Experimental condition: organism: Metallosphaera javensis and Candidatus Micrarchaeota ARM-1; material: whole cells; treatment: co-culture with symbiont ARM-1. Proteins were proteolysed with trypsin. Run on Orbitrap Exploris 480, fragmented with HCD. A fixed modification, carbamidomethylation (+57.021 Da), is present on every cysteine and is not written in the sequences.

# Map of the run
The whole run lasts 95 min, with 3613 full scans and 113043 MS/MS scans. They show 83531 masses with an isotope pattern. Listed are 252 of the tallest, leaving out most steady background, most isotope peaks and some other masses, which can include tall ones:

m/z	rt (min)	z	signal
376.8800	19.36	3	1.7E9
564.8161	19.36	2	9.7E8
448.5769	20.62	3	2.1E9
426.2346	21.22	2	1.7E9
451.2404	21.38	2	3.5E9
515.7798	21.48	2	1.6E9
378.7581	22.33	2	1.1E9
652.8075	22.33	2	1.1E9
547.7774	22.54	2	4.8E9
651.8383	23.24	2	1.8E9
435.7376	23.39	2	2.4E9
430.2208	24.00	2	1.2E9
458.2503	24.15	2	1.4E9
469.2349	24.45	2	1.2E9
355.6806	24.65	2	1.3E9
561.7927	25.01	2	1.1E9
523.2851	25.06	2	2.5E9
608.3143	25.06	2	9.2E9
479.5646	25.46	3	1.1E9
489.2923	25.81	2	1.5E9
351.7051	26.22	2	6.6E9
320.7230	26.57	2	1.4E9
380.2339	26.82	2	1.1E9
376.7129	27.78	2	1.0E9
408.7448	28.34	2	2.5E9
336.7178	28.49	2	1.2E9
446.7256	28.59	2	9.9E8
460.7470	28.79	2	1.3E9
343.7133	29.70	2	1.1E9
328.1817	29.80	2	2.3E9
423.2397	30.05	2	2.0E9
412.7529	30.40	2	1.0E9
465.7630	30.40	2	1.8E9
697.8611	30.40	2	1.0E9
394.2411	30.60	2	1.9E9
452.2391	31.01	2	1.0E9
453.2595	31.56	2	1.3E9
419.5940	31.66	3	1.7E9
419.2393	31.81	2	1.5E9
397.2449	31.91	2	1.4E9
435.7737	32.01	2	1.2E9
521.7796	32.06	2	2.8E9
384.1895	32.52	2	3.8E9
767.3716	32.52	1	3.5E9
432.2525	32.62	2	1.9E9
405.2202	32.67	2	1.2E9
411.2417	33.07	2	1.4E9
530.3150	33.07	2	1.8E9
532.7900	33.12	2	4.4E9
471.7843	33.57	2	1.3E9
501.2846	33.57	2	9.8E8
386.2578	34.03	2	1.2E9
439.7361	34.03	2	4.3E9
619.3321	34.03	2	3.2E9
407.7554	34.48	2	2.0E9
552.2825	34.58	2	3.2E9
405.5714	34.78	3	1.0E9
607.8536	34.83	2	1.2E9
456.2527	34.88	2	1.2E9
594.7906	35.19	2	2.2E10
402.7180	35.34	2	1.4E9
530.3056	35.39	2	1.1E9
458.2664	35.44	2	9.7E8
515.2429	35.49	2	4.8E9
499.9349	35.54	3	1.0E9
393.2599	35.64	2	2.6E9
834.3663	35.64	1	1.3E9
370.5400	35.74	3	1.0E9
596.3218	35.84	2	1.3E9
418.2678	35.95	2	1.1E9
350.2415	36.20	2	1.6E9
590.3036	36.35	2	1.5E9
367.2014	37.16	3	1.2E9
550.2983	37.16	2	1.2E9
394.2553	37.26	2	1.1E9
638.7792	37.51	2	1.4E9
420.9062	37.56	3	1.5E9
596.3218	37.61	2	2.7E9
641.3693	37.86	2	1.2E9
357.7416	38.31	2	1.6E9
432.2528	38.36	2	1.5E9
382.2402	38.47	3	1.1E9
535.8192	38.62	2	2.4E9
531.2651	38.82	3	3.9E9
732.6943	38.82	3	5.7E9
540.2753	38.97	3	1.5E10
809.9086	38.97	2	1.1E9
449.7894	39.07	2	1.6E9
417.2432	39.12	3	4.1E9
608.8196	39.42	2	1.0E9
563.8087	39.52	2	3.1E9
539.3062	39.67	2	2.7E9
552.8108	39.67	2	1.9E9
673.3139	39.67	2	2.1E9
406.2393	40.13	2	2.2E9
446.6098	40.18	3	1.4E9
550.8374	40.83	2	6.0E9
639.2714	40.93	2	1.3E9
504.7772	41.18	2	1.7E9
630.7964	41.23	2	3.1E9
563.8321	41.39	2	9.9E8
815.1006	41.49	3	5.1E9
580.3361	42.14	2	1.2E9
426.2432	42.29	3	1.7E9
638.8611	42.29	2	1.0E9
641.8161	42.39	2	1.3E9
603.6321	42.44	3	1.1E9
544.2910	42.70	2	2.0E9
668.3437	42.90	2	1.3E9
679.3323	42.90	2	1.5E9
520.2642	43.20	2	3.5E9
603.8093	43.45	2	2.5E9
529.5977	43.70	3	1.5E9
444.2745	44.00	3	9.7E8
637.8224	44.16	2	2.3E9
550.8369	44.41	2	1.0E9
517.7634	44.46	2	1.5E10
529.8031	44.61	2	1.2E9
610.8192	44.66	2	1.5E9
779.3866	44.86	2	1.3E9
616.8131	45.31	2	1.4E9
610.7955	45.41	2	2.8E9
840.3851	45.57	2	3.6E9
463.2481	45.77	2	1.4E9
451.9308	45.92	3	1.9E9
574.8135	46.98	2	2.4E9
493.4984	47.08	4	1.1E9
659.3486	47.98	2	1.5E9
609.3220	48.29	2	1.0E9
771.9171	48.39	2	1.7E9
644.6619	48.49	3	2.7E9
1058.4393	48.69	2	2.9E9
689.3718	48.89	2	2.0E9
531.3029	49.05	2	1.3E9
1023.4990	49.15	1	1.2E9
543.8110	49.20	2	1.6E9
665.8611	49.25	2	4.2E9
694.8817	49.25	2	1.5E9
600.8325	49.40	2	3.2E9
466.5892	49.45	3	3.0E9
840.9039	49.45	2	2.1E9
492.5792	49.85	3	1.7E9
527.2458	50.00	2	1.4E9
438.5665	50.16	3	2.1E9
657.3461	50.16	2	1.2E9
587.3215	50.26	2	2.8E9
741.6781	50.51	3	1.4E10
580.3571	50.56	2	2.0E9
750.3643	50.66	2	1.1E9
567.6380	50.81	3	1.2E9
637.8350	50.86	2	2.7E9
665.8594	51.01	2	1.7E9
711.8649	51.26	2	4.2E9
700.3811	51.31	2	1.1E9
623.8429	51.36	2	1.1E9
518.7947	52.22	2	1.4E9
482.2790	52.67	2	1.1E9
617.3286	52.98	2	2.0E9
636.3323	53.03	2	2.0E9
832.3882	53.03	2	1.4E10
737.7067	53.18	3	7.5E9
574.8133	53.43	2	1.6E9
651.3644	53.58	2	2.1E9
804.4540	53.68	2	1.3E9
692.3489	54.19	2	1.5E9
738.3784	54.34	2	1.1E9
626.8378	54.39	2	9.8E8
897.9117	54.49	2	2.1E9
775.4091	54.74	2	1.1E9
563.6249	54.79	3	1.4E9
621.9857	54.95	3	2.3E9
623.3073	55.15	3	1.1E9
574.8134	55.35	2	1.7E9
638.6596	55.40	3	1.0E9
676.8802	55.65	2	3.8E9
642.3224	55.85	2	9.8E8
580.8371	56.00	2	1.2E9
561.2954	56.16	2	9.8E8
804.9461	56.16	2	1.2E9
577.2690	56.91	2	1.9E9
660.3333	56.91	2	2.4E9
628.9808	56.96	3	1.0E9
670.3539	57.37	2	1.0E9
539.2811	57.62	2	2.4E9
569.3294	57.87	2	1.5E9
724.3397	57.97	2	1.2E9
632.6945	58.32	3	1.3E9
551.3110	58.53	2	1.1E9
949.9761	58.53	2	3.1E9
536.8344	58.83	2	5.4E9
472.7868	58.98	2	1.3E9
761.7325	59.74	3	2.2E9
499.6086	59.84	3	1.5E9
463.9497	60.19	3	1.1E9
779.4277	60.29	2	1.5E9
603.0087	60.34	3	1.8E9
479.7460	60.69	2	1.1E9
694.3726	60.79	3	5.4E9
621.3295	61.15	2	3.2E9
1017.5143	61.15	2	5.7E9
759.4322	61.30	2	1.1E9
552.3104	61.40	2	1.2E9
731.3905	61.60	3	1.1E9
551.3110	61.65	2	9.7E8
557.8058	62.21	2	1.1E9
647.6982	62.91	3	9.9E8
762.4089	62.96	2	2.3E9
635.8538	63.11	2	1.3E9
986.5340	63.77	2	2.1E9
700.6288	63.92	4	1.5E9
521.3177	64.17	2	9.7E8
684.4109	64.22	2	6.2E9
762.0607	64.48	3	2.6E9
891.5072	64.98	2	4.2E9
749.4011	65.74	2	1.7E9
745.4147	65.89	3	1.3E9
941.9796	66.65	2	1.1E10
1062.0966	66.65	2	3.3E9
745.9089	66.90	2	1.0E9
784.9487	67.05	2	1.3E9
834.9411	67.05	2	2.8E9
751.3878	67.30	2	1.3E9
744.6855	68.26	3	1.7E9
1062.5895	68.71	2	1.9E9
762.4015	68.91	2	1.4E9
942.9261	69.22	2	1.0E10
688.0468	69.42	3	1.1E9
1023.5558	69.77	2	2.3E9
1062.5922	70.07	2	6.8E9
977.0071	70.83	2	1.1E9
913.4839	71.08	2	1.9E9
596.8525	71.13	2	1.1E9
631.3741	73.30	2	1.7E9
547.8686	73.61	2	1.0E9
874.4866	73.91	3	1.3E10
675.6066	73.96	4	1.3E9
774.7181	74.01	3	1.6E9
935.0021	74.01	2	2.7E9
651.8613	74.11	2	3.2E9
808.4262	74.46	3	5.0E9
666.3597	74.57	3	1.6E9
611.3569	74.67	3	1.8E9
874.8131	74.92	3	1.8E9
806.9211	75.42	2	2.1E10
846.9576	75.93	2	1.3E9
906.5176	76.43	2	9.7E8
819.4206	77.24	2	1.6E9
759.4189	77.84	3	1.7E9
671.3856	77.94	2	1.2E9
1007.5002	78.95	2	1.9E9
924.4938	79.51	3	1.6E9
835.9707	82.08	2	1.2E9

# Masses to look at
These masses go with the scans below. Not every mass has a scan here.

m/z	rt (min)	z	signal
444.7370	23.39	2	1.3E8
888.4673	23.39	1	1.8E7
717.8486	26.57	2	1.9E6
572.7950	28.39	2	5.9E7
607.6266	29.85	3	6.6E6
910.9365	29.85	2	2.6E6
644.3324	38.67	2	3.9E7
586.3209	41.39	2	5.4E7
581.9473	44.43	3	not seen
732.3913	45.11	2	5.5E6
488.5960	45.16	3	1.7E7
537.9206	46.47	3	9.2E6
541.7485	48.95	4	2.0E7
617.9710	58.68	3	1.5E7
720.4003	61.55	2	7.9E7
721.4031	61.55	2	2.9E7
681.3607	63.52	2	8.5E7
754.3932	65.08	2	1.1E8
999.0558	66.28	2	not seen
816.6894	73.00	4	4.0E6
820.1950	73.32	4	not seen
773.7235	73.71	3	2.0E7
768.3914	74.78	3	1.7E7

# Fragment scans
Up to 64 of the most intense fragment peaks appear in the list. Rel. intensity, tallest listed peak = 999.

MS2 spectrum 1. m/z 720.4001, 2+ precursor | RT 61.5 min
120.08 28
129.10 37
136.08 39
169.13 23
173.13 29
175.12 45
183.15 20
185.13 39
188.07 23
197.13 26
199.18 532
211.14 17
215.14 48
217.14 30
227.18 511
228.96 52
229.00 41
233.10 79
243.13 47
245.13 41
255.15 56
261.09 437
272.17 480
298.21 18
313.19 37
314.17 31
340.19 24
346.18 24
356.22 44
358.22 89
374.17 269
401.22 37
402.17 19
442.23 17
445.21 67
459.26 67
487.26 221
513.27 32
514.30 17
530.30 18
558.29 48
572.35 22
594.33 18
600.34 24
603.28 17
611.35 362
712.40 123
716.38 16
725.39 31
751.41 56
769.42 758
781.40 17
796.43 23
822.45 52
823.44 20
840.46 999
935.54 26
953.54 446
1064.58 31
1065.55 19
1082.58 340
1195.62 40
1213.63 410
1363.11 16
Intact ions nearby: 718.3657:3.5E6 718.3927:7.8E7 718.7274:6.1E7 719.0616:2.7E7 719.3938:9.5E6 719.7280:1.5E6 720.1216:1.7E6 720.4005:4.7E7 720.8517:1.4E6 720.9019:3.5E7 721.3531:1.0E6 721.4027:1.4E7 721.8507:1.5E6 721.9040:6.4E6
Annotation: y1 +R = 175.12 | y2 +P = 272.17 | y3 +E = 401.22 | y5 +PL = 611.35 | y6 +T = 712.40 | y7 +G = 769.42 | y8 +A = 840.46 | y9 +I = 953.54 | y10 +E = 1082.58 | y11 +M = 1213.63 | b2 +LI = 227.18 | b3 +M = 358.22 | b4 +E = 487.26 | y2-NH3 = 255.15 | y5-NH3 = 594.33 | y7-H2O = 751.41 | y8-H2O = 822.45 | y8-NH3 = 823.44 | y9-H2O = 935.54 | y10-H2O = 1064.58 | y10-NH3 = 1065.55 | y11-H2O = 1195.62 | a2 = 199.18 | a4 = 459.26 | internal PL-CO = 183.15 | internal IA = 185.13 | internal PL = 211.14 | internal EI-CO = 215.14 | internal IM-CO = 217.14 | internal ME-CO = 233.10 | internal EI = 243.13 | internal IM = 245.13 | internal ME = 261.09 | internal EIA = 314.17 | internal IME = 374.17 | internal MEIA = 445.21
Suggested sequence: LIMEIAGTPLEPR - 99%

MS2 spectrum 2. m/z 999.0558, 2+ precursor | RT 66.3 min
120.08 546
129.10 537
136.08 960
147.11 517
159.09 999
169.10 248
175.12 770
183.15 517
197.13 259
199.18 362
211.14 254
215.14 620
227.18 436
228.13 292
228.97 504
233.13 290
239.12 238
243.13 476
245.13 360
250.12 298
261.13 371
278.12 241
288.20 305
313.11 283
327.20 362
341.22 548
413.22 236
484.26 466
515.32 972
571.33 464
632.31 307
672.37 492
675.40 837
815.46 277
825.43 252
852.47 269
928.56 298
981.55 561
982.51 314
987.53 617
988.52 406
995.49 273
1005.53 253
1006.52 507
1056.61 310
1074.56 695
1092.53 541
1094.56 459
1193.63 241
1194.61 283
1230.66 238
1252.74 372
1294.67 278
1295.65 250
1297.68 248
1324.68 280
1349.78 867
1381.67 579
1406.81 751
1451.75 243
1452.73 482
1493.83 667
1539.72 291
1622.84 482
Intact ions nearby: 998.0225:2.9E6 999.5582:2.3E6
Annotation: y1 +K = 147.11 | y8 = 815.46 | y9 +L = 928.56 | y10 +Q = 1056.61 | y12 +PV = 1252.74 | y13 +P = 1349.78 | y13(2+) = 675.40 | y14 +G = 1406.81 | y15 +S = 1493.83 | b2 +LL = 227.18 | b3 +N = 341.22 | y1-H2O = 129.10 | a2 = 199.18 | immonium Y = 136.08
Suggested sequence: LLNYSGPPVQLNAVEGVVK - 99%

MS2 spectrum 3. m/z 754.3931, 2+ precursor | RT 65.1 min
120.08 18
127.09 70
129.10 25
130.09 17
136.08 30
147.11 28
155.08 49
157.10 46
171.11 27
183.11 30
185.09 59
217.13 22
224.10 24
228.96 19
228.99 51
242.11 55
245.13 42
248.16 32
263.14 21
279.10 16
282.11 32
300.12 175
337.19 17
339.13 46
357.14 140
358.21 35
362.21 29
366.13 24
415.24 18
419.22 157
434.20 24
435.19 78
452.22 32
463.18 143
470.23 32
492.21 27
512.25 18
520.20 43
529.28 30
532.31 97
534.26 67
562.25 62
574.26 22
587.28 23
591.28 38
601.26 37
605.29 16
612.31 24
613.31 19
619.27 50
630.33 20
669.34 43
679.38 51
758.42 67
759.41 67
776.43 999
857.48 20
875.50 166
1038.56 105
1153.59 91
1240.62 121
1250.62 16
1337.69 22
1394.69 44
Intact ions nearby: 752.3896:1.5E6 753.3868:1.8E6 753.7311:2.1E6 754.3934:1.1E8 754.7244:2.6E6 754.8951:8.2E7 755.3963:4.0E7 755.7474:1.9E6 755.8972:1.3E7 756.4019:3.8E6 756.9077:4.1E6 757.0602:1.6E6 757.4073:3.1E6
Annotation: y1 +K = 147.11 | y2 +T = 248.16 | y3 +N = 362.21 | y4 +G = 419.22 | y5 +L = 532.31 | y6 +F = 679.38 | y7 +P = 776.43 | y8 +V = 875.50 | y9 +Y = 1038.56 | y10 +D = 1153.59 | y11 +S = 1240.62 | y12 +P = 1337.69 | y12(2+) = 669.34 | y13 +G = 1394.69 | b2 +IG = 171.11 | b5 +PSD = 470.23 | y1-H2O = 129.10 | y1-NH3 = 130.09 | y7-H2O = 758.42 | y7-NH3 = 759.41 | b4-H2O = 337.19 | b5-H2O = 452.22 | internal GP-CO = 127.09 | internal GP = 155.08 | internal PS-CO = 157.10 | internal PS = 185.09 | internal PF-CO = 217.13 | internal GPS-H2O = 224.10 | internal GPS = 242.11 | internal PF = 245.13 | internal DY = 279.10 | internal PSD-H2O = 282.11 | internal PSD = 300.12 | internal GPSD = 357.14 | internal PFL = 358.21 | internal SDY = 366.13 | internal PFLG = 415.24 | internal PSDY = 463.18 | internal PFLGN = 529.28 | internal PSDYV = 562.25 | immonium F = 120.08 | immonium Y = 136.08
Suggested sequence: IGPSDYVPFLGNTK - 99%

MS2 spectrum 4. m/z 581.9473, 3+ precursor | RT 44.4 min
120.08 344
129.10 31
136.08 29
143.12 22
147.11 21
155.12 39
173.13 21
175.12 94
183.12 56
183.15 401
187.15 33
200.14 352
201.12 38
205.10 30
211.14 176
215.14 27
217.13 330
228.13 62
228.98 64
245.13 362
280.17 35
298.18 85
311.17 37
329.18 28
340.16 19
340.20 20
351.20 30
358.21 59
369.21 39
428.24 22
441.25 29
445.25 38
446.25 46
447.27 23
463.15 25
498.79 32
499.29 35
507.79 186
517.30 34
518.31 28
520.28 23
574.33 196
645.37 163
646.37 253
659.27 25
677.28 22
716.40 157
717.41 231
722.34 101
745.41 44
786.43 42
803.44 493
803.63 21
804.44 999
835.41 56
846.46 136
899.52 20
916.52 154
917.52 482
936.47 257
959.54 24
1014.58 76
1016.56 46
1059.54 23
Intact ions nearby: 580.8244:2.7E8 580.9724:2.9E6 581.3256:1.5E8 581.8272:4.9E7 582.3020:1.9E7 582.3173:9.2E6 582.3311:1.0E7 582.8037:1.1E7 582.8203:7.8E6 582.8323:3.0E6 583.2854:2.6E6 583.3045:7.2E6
Annotation: -
Suggested sequence: unknown

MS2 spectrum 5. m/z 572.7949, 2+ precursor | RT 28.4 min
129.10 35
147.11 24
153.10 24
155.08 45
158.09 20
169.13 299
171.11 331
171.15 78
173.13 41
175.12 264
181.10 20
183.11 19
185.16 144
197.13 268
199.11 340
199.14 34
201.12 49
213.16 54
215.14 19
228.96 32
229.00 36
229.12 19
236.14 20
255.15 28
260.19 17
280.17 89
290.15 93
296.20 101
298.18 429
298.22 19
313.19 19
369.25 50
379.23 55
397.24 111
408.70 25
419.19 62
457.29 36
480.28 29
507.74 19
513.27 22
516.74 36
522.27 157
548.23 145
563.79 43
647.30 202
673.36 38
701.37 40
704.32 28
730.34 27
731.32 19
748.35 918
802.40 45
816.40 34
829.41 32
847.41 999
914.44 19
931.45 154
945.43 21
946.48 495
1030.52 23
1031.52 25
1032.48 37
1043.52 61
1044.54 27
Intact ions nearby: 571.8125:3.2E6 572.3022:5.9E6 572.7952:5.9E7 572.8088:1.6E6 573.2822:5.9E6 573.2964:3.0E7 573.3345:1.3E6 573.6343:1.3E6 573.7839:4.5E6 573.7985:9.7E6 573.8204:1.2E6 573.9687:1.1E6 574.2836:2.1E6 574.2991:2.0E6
Annotation: y1 +R = 175.12 | y2 +D = 290.15 | y3 +E = 419.19 | y4 +E = 548.23 | y5 +V = 647.30 | y6 +T = 748.35 | y7 +V = 847.41 | y8 +V = 946.48 | y9(2+) +P = 522.27 | b2 +TP = 199.11 | b3 +V = 298.18 | b4 +V = 397.24 | y1-NH3 = 158.09 | y6-NH3 = 731.32 | y7-H2O = 829.41 | y9-H2O(2+) = 513.27 | b2-H2O = 181.10 | b3-H2O = 280.17 | b4-H2O = 379.23 | b5-H2O = 480.28 | a2 = 171.11 | a4 = 369.25 | precursor-H2O(2+) = 563.79 | internal PV-CO = 169.13 | internal VV-CO = 171.15 | internal VT-CO = 173.13 | internal VT-H2O = 183.11 | internal PV = 197.13 | internal VV = 199.14 | internal VT = 201.12 | internal VE = 229.12 | internal PVV = 296.20
Suggested sequence: TPVVTVEEDR - 99%

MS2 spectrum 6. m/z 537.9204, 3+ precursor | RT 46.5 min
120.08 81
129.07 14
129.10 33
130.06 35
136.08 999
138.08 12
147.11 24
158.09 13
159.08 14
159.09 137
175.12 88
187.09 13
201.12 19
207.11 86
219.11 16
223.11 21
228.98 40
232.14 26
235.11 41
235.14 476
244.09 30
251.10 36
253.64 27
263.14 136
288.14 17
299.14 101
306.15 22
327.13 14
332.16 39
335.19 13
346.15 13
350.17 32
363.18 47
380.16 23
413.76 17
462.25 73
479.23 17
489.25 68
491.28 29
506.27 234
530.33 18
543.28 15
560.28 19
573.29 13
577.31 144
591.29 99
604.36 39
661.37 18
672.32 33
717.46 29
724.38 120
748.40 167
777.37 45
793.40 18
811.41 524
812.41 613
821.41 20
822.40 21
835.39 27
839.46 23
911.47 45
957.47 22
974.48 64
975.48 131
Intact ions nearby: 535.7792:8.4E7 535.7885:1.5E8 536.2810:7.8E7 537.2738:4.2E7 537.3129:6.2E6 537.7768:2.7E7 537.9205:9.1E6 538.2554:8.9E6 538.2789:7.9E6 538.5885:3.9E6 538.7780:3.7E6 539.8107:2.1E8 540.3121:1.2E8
Annotation: y1 +R = 175.12 | y2 +G = 232.14 | y3 +M = 363.18 | y4 +V = 462.25 | y5 +E = 591.29 | y6 +W = 777.37 | b5 = 543.28 | b6 +E = 672.32 | b7 +Y = 835.39 | y1-NH3 = 158.09 | y3-NH3 = 346.15 | y5-H2O = 573.29 | b5-H2O(2+) = 263.14 | immonium Y = 136.08 | immonium W = 159.09
Suggested sequence: KDAEVEYWEVMGR - 99%

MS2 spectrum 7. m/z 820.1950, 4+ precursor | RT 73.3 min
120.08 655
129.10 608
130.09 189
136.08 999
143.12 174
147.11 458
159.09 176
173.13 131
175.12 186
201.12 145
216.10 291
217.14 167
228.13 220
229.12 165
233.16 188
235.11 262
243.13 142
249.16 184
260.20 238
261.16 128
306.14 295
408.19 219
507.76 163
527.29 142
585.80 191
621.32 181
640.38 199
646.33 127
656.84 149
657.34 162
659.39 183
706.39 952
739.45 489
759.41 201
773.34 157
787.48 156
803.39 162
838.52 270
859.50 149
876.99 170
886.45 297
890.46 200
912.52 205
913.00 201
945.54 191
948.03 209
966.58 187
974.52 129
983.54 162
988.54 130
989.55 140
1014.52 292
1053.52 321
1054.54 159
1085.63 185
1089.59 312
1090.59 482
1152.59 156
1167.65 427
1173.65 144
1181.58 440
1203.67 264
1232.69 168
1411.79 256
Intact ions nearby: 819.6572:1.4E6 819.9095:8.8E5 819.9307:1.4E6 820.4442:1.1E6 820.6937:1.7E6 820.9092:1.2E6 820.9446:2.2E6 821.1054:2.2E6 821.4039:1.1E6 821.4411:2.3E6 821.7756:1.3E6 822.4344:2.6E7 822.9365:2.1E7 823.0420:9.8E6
Annotation: y1 +K = 147.11 | y2 +I = 260.20 | y13 = 1411.79 | y13(2+) = 706.39 | y16(2+) +ILD = 876.99 | y17(2+) +A = 912.52 | y18(2+) +A = 948.03 | y19(2+) +A = 983.54 | b9 = 886.45 | b10(2+) +Q = 507.76 | b12(2+) +VG = 585.80 | b13(2+) +A = 621.32 | b14(2+) +A = 656.84 | y1-H2O = 129.10 | y1-NH3 = 130.09 | b12-H2O = 1152.59 | internal GIG = 228.13 | b14(2+) iso1 = 657.34
Suggested sequence: KGIGEACGLQVGAAAAAILDPGQGK[Methyl]DVLDEVIK - 15% / KGIGEACGLQVGAAAAAILDPGQGKD[Methyl]VLDEVIK - 10% / KGIGEACGLQVGAAAAAILDPGQGKDVLD[Methyl]EVIK - 10% / other - 65%

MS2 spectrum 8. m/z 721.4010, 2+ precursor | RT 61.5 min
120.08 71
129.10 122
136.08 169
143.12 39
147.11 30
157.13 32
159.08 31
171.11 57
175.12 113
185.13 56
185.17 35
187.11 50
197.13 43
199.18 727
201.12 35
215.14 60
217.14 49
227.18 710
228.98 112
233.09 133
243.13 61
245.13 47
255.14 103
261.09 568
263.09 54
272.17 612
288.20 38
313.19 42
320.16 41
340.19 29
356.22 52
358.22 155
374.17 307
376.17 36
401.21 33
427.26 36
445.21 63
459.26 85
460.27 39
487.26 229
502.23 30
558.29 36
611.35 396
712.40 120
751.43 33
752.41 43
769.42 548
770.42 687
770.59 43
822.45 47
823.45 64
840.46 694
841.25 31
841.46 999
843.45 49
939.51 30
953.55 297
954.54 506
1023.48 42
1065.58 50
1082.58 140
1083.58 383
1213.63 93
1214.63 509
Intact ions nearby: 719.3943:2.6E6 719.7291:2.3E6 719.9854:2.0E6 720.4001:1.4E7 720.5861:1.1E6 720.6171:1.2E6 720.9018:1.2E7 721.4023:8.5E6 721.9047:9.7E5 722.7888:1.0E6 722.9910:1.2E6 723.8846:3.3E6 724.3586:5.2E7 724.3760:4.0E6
Annotation: y1 +R = 175.12 | y2 +P = 272.17 | y3 +E = 401.21 | y5 +PL = 611.35 | y6 +T = 712.40 | y7 +G = 769.42 | y8 +A = 840.46 | y9 +I = 953.55 | y10 +E = 1082.58 | y11 +M = 1213.63 | b2 +LI = 227.18 | b3 +M = 358.22 | b4 +E = 487.26 | y2-NH3 = 255.14 | y8-H2O = 822.45 | a2 = 199.18 | a4 = 459.26 | internal IA-CO = 157.13 | internal GT = 159.08 | internal IA = 185.13 | internal EI-CO = 215.14 | internal IM-CO = 217.14 | internal ME-CO = 233.09 | internal EI = 243.13 | internal IM = 245.13 | internal ME = 261.09 | internal IME = 374.17 | internal MEIA = 445.21 | y7 iso1 = 770.42 | y8-H2O iso1 = 823.45 | y8 iso1 = 841.46 | y9 iso1 = 954.54 | y10 iso1 = 1083.58 | y11 iso1 = 1214.63
Suggested sequence: LIMEIAGTPLEPR with an M+2 precursor - 99%

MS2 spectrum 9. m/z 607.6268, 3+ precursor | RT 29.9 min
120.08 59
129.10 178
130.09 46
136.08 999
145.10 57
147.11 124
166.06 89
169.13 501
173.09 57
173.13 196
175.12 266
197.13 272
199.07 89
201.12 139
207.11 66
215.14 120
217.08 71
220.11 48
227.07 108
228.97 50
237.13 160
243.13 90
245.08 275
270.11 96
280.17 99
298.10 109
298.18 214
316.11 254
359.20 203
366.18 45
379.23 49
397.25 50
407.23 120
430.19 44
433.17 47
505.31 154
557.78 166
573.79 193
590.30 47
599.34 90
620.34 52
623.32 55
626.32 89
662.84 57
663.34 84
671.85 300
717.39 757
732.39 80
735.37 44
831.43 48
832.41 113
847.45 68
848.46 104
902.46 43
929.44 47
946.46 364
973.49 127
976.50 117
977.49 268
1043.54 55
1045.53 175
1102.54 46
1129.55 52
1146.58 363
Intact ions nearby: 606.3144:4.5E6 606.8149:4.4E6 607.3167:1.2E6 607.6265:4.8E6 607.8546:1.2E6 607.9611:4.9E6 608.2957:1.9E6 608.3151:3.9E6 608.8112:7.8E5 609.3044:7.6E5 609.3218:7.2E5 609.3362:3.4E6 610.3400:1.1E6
Annotation: y1 +R = 175.12 | y4 +TTK = 505.31 | y5 +D = 620.34 | y6 +P = 717.39 | y6(2+) = 359.20 | y7 +D = 832.41 | y8 +N = 946.46 | y9 +V = 1045.53 | y10 +T = 1146.58 | y10(2+) = 573.79 | y11(2+) +V = 623.32 | y12(2+) +P = 671.85 | b2 +ED = 245.08 | b3 +A = 316.11 | y8-NH3 = 929.44 | y10-NH3 = 1129.55 | y12-H2O(2+) = 662.84 | y12-NH3(2+) = 663.34 | b2-H2O = 227.07 | b3-H2O = 298.10 | a2 = 217.08 | internal PV-CO = 169.13 | internal VT-CO = 173.13 | internal PV = 197.13 | internal VT = 201.12 | internal PVT-H2O = 280.17 | internal PVT = 298.18 | internal PVTV = 397.25 | internal TVND = 430.19 | internal PVTVND = 626.32 | immonium Y = 136.08
Suggested sequence: EDAYPVTVNDPDTTKR - 99%

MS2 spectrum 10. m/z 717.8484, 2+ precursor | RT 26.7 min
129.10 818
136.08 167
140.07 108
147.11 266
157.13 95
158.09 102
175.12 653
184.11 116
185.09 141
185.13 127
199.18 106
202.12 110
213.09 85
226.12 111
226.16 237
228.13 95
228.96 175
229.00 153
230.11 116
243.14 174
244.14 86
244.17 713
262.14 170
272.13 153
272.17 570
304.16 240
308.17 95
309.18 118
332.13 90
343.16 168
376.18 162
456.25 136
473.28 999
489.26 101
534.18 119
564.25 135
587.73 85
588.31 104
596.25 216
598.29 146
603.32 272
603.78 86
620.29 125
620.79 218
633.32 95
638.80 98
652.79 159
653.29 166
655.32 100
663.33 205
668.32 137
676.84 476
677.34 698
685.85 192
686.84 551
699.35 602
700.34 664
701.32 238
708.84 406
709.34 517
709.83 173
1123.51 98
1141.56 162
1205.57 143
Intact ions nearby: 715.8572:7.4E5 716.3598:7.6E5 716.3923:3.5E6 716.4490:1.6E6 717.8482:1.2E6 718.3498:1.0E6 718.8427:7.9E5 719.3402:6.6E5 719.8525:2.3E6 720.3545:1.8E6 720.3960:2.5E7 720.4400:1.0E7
Annotation: -
Suggested sequence: unidentified

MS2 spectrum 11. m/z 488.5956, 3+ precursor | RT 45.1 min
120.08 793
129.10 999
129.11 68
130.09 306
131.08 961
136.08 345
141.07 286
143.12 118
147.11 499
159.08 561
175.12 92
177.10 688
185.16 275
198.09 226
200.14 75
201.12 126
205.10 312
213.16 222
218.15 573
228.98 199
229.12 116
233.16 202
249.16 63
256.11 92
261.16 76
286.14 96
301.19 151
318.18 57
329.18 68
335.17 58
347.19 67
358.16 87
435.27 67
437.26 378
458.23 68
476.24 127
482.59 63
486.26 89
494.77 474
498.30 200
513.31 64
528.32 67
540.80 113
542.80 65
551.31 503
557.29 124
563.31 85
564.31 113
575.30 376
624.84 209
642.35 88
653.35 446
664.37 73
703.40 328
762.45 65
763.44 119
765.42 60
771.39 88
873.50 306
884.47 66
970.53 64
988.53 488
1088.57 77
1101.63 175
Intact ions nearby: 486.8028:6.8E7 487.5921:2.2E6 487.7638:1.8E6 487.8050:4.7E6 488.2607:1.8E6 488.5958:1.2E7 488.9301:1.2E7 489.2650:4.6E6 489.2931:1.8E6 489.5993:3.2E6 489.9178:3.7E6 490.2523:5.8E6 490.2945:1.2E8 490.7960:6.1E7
Annotation: y1 +K = 147.11 | y2 +A = 218.15 | y3 +E = 347.19 | y4 +E = 476.24 | y5 +V = 575.30 | y6 +K = 703.40 | y8 +GL = 873.50 | y8(2+) = 437.26 | y10 +LD = 1101.63 | y10(2+) = 551.31 | y11(2+) +F = 624.84 | y12(2+) +G = 653.35 | b2 +GT = 159.08 | b10(2+) = 494.77 | y1-H2O = 129.10 | y1-NH3 = 130.09 | y2-H2O = 200.14 | y2-NH3 = 201.12 | y3-H2O = 329.18 | y5-H2O = 557.29 | y10-NH3(2+) = 542.80 | b2-H2O = 141.07 | b3-H2O = 198.09 | b5-H2O = 458.23 | b10-H2O = 970.53 | b10-NH3(2+) = 486.26 | a2 = 131.08 | precursor-H2O(3+) = 482.59 | internal GF-CO = 177.10 | internal GF = 205.10 | internal LD = 229.12 | internal FL-CO = 233.16 | internal FL = 261.16 | internal LDG = 286.14 | internal GFL = 318.18 | internal VEE = 358.16 | immonium F = 120.08
Suggested sequence: GTGFLDGLKVEEAK - 99%

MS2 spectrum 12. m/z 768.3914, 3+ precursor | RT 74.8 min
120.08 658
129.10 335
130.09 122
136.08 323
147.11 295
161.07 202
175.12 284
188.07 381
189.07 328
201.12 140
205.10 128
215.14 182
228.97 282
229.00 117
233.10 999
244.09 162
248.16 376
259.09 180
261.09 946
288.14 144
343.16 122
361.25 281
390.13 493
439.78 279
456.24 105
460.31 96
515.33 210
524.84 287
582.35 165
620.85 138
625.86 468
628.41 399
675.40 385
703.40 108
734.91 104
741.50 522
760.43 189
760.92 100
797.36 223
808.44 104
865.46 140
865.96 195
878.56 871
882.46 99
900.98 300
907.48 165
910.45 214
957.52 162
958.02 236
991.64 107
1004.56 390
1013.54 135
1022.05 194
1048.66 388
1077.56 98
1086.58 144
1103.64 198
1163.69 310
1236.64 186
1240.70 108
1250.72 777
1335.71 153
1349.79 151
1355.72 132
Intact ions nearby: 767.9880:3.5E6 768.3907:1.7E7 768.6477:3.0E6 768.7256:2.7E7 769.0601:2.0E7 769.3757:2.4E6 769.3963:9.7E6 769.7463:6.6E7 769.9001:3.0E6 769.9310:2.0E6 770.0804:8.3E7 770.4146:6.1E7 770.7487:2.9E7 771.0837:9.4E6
Annotation: y1 +K = 147.11 | y2 +T = 248.16 | y3 +L = 361.25 | y4 +V = 460.31 | y6 +NE = 703.40 | y9 +STL = 1004.56 | y10 +V = 1103.64 | y11 +H = 1240.70 | y11(2+) = 620.85 | y12 +D = 1355.72 | y13(2+) +L = 734.91 | y14(2+) +F = 808.44 | y15(2+) +N = 865.46 | y16(2+) +A = 900.98 | y17(2+) +L = 957.52 | y18(2+) +E = 1022.05 | b2 +ME = 261.09 | b3 +E = 390.13 | y1-H2O = 129.10 | y1-NH3 = 130.09 | y18-NH3(2+) = 1013.54 | y19-H2O(2+) = 1077.56 | a2 = 233.10 | internal NEV = 343.16 | internal LNEV = 456.24 | immonium F = 120.08 | y15(2+) iso1 = 865.96
Suggested sequence: MEELANFLDHVSTLNEVLTK - 99%

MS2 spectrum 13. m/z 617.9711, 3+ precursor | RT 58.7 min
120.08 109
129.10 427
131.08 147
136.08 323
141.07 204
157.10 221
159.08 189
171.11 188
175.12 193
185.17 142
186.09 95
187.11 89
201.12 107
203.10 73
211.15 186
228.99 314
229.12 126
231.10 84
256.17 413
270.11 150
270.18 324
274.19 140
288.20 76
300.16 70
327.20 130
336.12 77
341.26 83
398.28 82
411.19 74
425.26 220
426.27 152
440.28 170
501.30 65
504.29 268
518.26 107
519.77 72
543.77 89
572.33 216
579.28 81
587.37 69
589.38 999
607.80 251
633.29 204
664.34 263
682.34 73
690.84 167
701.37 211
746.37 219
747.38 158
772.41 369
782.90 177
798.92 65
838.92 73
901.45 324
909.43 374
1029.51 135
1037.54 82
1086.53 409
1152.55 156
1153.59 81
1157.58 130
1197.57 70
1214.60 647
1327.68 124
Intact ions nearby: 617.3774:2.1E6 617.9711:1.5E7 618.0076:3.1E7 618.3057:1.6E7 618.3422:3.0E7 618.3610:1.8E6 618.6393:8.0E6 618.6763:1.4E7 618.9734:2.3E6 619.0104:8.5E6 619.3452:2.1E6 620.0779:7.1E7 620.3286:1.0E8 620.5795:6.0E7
Annotation: y1 +R = 175.12 | y2 +V = 274.19 | y4 +DE = 518.26 | y5 +D = 633.29 | y6 +L = 746.37 | y7 +Y = 909.43 | y8 +K = 1037.54 | y9 +D = 1152.55 | y11(2+) +DL = 690.84 | y12(2+) +L = 747.38 | y13(2+) +A = 782.90 | b2 +GT = 159.08 | y14-NH3(2+) = 838.92 | b2-H2O = 141.07 | b3-H2O = 270.11 | b7-H2O = 682.34 | a2 = 131.08 | internal ALD = 300.16 | immonium Y = 136.08
Suggested sequence: GTEALDLDKYLDDEVR - 99%
Probable second peptide in the scan: VGVLGVIGAGQEAEFHIR, 3+, precursor 618.01. Ions: b2 = 157.10 | b3 = 256.17 | y2 = 288.20 | b5 = 426.27 | y4 = 572.33 | y5 = 701.37 | y6 = 772.41 | y8 = 1029.51 | y9 = 1086.53 | y10 = 1157.58 | y11 = 1214.60 | y12 = 1327.68

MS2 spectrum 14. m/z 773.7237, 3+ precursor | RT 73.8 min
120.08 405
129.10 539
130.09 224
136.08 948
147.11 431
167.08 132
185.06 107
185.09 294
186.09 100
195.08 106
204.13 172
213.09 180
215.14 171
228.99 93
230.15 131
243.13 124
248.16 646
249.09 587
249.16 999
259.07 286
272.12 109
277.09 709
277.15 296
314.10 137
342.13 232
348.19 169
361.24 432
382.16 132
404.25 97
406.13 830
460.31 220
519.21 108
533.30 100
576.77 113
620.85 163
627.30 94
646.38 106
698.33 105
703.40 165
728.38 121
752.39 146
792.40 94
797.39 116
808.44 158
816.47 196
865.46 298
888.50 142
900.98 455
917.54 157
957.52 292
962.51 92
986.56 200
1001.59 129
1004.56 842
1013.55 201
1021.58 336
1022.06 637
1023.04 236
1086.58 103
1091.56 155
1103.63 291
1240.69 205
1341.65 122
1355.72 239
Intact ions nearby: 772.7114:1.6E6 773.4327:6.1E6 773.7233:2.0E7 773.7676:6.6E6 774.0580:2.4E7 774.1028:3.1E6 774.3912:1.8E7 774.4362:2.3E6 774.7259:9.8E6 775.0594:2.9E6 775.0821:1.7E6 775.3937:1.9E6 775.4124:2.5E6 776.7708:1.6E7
Against scan 12, the neutral mass is about 16.00 Da heavier. Shared peaks include that scan's y10, y11, y11(2+), y12, y14(2+), y15(2+), y16(2+) and y17(2+). Shifted by that mass: that scan's b2 to 277.09, b3 to 406.13.
Annotation: y1 +K = 147.11 | y2 +T = 248.16 | y3 +L = 361.24 | y4 +V = 460.31 | y6 +NE = 703.40 | y8 +TL = 917.54 | y9 +S = 1004.56 | y10 +V = 1103.63 | y11 +H = 1240.69 | y11(2+) = 620.85 | y12 +D = 1355.72 | y14(2+) +FL = 808.44 | y15(2+) +N = 865.46 | y16(2+) +A = 900.98 | y17(2+) +L = 957.52 | b2 +M[Oxidation]E = 277.09 | b3 +E = 406.13 | b4 +L = 519.21 | y1-H2O = 129.10 | y1-NH3 = 130.09 | y2-H2O = 230.15 | y9-H2O = 986.56 | b2-CH4SO = 213.09 | b2-H2O = 259.07 | b3-CH4SO = 342.13 | a2 = 249.09 | precursor-CH4SO(3+) = 752.39 | internal AN = 186.09 | internal TL = 215.14 | internal EL = 243.13 | immonium F = 120.08
Suggested sequence: M[Oxidation]EELANFLDHVSTLNEVLTK - 99%

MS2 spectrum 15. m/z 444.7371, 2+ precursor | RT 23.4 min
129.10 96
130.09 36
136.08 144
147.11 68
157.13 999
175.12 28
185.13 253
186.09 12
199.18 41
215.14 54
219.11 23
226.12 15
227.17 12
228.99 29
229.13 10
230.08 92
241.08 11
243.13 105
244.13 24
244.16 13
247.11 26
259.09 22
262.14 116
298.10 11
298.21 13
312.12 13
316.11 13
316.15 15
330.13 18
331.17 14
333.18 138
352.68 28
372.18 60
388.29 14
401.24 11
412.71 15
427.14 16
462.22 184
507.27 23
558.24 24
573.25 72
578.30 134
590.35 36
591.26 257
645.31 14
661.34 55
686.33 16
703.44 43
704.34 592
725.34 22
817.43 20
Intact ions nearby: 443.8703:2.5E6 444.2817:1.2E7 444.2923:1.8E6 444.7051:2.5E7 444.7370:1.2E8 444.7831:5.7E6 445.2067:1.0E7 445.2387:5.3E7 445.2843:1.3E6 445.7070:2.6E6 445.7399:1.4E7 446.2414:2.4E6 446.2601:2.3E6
Annotation: y1 +K = 147.11 | y2 +D = 262.14 | y3 +A = 333.18 | y4 +E = 462.22 | y5 +E = 591.26 | y6 +L = 704.34 | y6(2+) = 352.68 | b2 +IA = 185.13 | b3 +L = 298.21 | y1-H2O = 129.10 | y1-NH3 = 130.09 | y2-H2O = 244.13 | y3-NH3 = 316.15 | y5-H2O = 573.25 | y6-H2O = 686.33 | a2 = 157.13 | internal LE-CO = 215.14 | internal EE-H2O = 241.08 | internal LE = 243.13 | internal EE = 259.09 | internal EEA-H2O = 312.12 | internal EEA = 330.13 | internal LEE = 372.18
Suggested sequence: IALEEADK - 98%

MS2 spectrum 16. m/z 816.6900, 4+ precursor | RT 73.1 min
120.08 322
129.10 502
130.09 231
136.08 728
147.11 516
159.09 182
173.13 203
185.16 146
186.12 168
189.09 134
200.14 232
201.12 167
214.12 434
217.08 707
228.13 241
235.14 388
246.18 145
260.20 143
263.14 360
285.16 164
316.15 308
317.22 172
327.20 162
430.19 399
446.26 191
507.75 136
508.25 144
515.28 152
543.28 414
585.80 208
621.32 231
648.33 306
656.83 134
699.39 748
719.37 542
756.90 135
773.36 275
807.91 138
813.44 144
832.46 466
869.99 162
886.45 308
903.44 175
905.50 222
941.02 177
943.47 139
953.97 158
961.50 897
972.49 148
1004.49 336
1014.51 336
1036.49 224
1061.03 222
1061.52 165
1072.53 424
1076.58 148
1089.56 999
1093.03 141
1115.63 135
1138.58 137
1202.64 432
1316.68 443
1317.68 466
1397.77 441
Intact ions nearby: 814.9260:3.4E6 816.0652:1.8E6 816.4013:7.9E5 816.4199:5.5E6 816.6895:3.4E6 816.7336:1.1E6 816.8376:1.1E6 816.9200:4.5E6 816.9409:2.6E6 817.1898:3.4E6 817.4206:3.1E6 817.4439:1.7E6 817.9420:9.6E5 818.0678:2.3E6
Annotation: y1 +K = 147.11 | y2 +I = 260.20 | y10 = 1115.63 | y13 +PGQ = 1397.77 | y13(2+) = 699.39 | y14(2+) +D = 756.90 | y15(2+) +L = 813.44 | y16(2+) +I = 869.99 | y17(2+) +A = 905.50 | y18(2+) +A = 941.02 | b2 +KG = 186.12 | b8 = 773.36 | b9 +L = 886.45 | b10 +Q = 1014.51 | b10(2+) = 507.75 | b12(2+) +VG = 585.80 | b13(2+) +A = 621.32 | b14(2+) +A = 656.83 | y1-H2O = 129.10 | y1-NH3 = 130.09 | internal AAA = 214.12 | internal GIG = 228.13 | internal QVG = 285.16 | internal AAAI = 327.20 | b10(2+) iso1 = 508.25
Suggested sequence: KGIGEACGLQVGAAAAAILDPGQGKDVLDEVIK - 99%

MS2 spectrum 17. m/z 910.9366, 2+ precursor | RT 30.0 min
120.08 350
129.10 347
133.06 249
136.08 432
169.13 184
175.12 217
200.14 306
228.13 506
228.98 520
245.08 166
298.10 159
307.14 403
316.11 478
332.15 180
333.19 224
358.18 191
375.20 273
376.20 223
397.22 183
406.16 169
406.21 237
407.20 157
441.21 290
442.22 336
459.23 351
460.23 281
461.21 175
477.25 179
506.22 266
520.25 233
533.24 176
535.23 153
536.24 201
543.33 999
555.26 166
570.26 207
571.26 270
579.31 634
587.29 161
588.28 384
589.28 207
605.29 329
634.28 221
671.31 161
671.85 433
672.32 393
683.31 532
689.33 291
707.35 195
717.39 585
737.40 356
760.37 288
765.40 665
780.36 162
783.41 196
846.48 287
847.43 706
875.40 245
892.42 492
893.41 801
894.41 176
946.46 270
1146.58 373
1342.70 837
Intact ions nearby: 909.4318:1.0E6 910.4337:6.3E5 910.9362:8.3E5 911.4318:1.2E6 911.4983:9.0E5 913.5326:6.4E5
The same neutral mass as scan 9, at another charge and at about the same time. Shared peaks include that scan's b2, b3, y1, y6, y8, y10 and y12(2+).
Annotation: y1 +R = 175.12 | y6 = 717.39 | y8 +ND = 946.46 | y10 +TV = 1146.58 | y12 +PV = 1342.70 | y12(2+) = 671.85 | b2 +ED = 245.08 | b3 +A = 316.11 | b8 = 875.40 | b3-H2O = 298.10 | immonium Y = 136.08
Suggested sequence: EDAYPVTVNDPDTTKR - 90%

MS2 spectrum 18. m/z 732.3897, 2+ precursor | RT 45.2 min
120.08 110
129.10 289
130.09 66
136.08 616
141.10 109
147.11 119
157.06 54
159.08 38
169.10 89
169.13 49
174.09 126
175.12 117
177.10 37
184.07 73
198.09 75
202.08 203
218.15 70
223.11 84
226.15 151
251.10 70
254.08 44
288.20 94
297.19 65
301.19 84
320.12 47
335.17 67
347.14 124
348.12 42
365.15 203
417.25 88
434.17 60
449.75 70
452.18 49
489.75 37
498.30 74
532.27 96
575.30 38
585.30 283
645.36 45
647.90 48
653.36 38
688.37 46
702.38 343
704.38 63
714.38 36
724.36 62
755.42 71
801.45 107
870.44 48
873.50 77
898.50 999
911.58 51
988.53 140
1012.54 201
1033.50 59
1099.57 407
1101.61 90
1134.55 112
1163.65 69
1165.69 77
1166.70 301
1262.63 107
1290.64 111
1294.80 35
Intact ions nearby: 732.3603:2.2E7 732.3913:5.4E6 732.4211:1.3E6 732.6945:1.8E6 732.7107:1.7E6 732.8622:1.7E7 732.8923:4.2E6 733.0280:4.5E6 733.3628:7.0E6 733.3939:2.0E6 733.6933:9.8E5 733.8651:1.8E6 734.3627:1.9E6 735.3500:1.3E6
Same neutral mass as scan 11, at another charge and at about the same time. Shared peaks include scan 11's b2, y1, y2, y5, y8, y10 and y12(2+).
Annotation: y1 +K = 147.11 | y2 +A = 218.15 | y5 +VEE = 575.30 | y8 +GLK = 873.50 | y10 +LD = 1101.61 | y12(2+) +GF = 653.36 | b2 +GT = 159.08 | y1-H2O = 129.10 | y1-NH3 = 130.09 | b3-H2O = 198.09 | b11-H2O = 1099.57 | immonium F = 120.08
Suggested sequence: GTGFLDGLKVEEAK - 99%

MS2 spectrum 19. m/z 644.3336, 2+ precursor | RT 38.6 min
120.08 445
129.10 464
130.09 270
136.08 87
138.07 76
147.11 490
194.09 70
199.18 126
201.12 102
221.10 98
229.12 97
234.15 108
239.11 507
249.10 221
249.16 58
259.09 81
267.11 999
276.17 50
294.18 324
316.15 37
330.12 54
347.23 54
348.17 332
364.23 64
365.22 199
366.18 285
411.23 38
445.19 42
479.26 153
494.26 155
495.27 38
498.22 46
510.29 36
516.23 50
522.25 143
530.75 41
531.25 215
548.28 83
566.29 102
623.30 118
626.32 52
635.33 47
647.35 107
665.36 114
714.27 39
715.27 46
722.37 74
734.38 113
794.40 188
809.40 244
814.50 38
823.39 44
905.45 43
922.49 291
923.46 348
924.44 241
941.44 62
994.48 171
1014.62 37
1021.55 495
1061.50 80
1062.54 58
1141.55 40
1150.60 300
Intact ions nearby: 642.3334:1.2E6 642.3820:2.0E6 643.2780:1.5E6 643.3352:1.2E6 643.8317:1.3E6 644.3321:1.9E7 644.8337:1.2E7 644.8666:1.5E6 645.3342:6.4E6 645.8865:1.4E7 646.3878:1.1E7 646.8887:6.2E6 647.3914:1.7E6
Annotation: y1 +K = 147.11 | y2 +F = 294.18 | y3 +A = 365.22 | y4 +E = 494.26 | y5 +E = 623.30 | y6 +V = 722.37 | y7 +S = 809.40 | y8 +L = 922.49 | y9 +V = 1021.55 | y10 +E = 1150.60 | b2 +HE = 267.11 | b3 +V = 366.18 | b4 +L = 479.26 | b5 +S = 566.29 | b6 +V = 665.36 | b7 +E = 794.40 | b9 +EA = 994.48 | b10 +F = 1141.55 | y1-H2O = 129.10 | y1-NH3 = 130.09 | y2-H2O = 276.17 | b2-H2O = 249.10 | b3-H2O = 348.17 | b5-H2O = 548.28 | b6-H2O = 647.35 | a2 = 239.11 | precursor-H2O(2+) = 635.33 | internal LS = 201.12 | internal EV = 229.12 | internal EE = 259.09 | internal SVE = 316.15 | internal SVEE = 445.19 | immonium F = 120.08
Suggested sequence: HEVLSVEEAFK - 99%

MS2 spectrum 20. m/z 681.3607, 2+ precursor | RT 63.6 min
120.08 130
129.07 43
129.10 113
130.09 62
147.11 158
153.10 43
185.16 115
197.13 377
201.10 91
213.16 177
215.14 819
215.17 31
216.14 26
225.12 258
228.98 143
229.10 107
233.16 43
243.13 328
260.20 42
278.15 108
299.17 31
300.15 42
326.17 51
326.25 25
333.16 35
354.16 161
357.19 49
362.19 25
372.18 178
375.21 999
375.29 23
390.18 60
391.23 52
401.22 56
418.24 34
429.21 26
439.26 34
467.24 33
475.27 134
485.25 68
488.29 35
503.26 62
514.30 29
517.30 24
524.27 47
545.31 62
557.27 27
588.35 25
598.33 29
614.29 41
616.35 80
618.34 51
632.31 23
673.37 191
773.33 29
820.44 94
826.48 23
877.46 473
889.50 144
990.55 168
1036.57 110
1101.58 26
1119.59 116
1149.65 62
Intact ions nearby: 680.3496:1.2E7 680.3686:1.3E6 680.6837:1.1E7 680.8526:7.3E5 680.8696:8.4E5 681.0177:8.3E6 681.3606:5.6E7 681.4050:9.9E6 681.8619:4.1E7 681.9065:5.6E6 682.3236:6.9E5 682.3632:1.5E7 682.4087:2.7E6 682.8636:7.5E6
Annotation: y1 +K = 147.11 | y2 +M = 278.15 | y3 +P = 375.21 | y4 +I = 488.29 | y5 +G = 545.31 | y6 +A = 616.35 | y7 +G = 673.37 | y8 +F = 820.44 | y9 +G = 877.46 | y10 +I = 990.55 | y11 +E = 1119.59 | b2 +EI = 243.13 | b3 +E = 372.18 | y1-H2O = 129.10 | y1-NH3 = 130.09 | y3-H2O = 357.19 | y11-H2O = 1101.58 | b2-H2O = 225.12 | b3-H2O = 354.16 | b5-H2O = 524.27 | a2 = 215.14 | internal GA = 129.07 | internal PM-CO = 201.10 | internal PM = 229.10 | internal GAGI = 299.17 | internal EIG = 300.15 | internal GFGA = 333.16 | immonium F = 120.08
Suggested sequence: EIEIGFGAGIPMK - 99%

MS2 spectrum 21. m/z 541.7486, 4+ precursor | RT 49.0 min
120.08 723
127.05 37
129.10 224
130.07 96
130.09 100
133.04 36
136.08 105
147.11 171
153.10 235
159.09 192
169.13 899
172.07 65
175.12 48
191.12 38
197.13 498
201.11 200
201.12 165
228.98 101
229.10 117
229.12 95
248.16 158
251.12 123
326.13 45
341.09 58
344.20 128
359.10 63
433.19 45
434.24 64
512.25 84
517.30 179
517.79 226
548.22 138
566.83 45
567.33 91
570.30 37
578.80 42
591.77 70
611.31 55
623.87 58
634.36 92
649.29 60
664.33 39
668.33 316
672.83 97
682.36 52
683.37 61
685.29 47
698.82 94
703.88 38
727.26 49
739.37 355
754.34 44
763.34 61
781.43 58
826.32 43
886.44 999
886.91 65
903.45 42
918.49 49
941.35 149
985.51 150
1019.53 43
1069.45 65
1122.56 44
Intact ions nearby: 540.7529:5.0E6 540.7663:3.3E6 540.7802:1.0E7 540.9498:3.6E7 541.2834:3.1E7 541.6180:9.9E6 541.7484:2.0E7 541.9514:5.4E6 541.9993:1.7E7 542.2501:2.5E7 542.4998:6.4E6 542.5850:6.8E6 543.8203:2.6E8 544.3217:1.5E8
Annotation: y1 +K = 147.11 | y2 +T = 248.16 | y3 +W = 434.24 | y5 +SL = 634.36 | y6 +F = 781.43 | y7 +H = 918.49 | y8 +T = 1019.53 | y9(2+) +H = 578.80 | y11(2+) +GM = 672.83 | b2 +PM = 229.10 | b4 +FG = 433.19 | b5 +D = 548.22 | y1-H2O = 129.10 | y1-NH3 = 130.09 | y9-NH3(2+) = 570.30 | y11-NH3(2+) = 664.33 | a2 = 201.11 | immonium F = 120.08 | immonium W = 159.09
Suggested sequence: PMFGDNGTGMHTHFSLWTK - 99%

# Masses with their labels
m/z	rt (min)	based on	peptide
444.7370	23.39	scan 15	IALEEADK
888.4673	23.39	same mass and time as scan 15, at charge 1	IALEEADK
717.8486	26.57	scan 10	no label
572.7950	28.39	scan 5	TPVVTVEEDR
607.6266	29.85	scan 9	EDAYPVTVNDPDTTKR
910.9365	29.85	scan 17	EDAYPVTVNDPDTTKR
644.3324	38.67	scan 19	HEVLSVEEAFK
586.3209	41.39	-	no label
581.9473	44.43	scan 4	no label
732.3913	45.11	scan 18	GTGFLDGLKVEEAK
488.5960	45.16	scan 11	GTGFLDGLKVEEAK
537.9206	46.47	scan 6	KDAEVEYWEVMGR
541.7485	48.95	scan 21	PMFGDNGTGMHTHFSLWTK
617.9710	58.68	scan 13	GTEALDLDKYLDDEVR
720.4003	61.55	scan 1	LIMEIAGTPLEPR
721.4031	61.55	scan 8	LIMEIAGTPLEPR with an M+2 precursor
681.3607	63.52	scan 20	EIEIGFGAGIPMK
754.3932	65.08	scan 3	IGPSDYVPFLGNTK
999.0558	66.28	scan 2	LLNYSGPPVQLNAVEGVVK
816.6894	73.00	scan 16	KGIGEACGLQVGAAAAAILDPGQGKDVLDEVIK
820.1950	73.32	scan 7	KGIGEACGLQVGAAAAAILDPGQGK[Methyl]DVLDEVIK (only a guess)
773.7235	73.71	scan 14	M[Oxidation]EELANFLDHVSTLNEVLTK
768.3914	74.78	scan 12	MEELANFLDHVSTLNEVLTK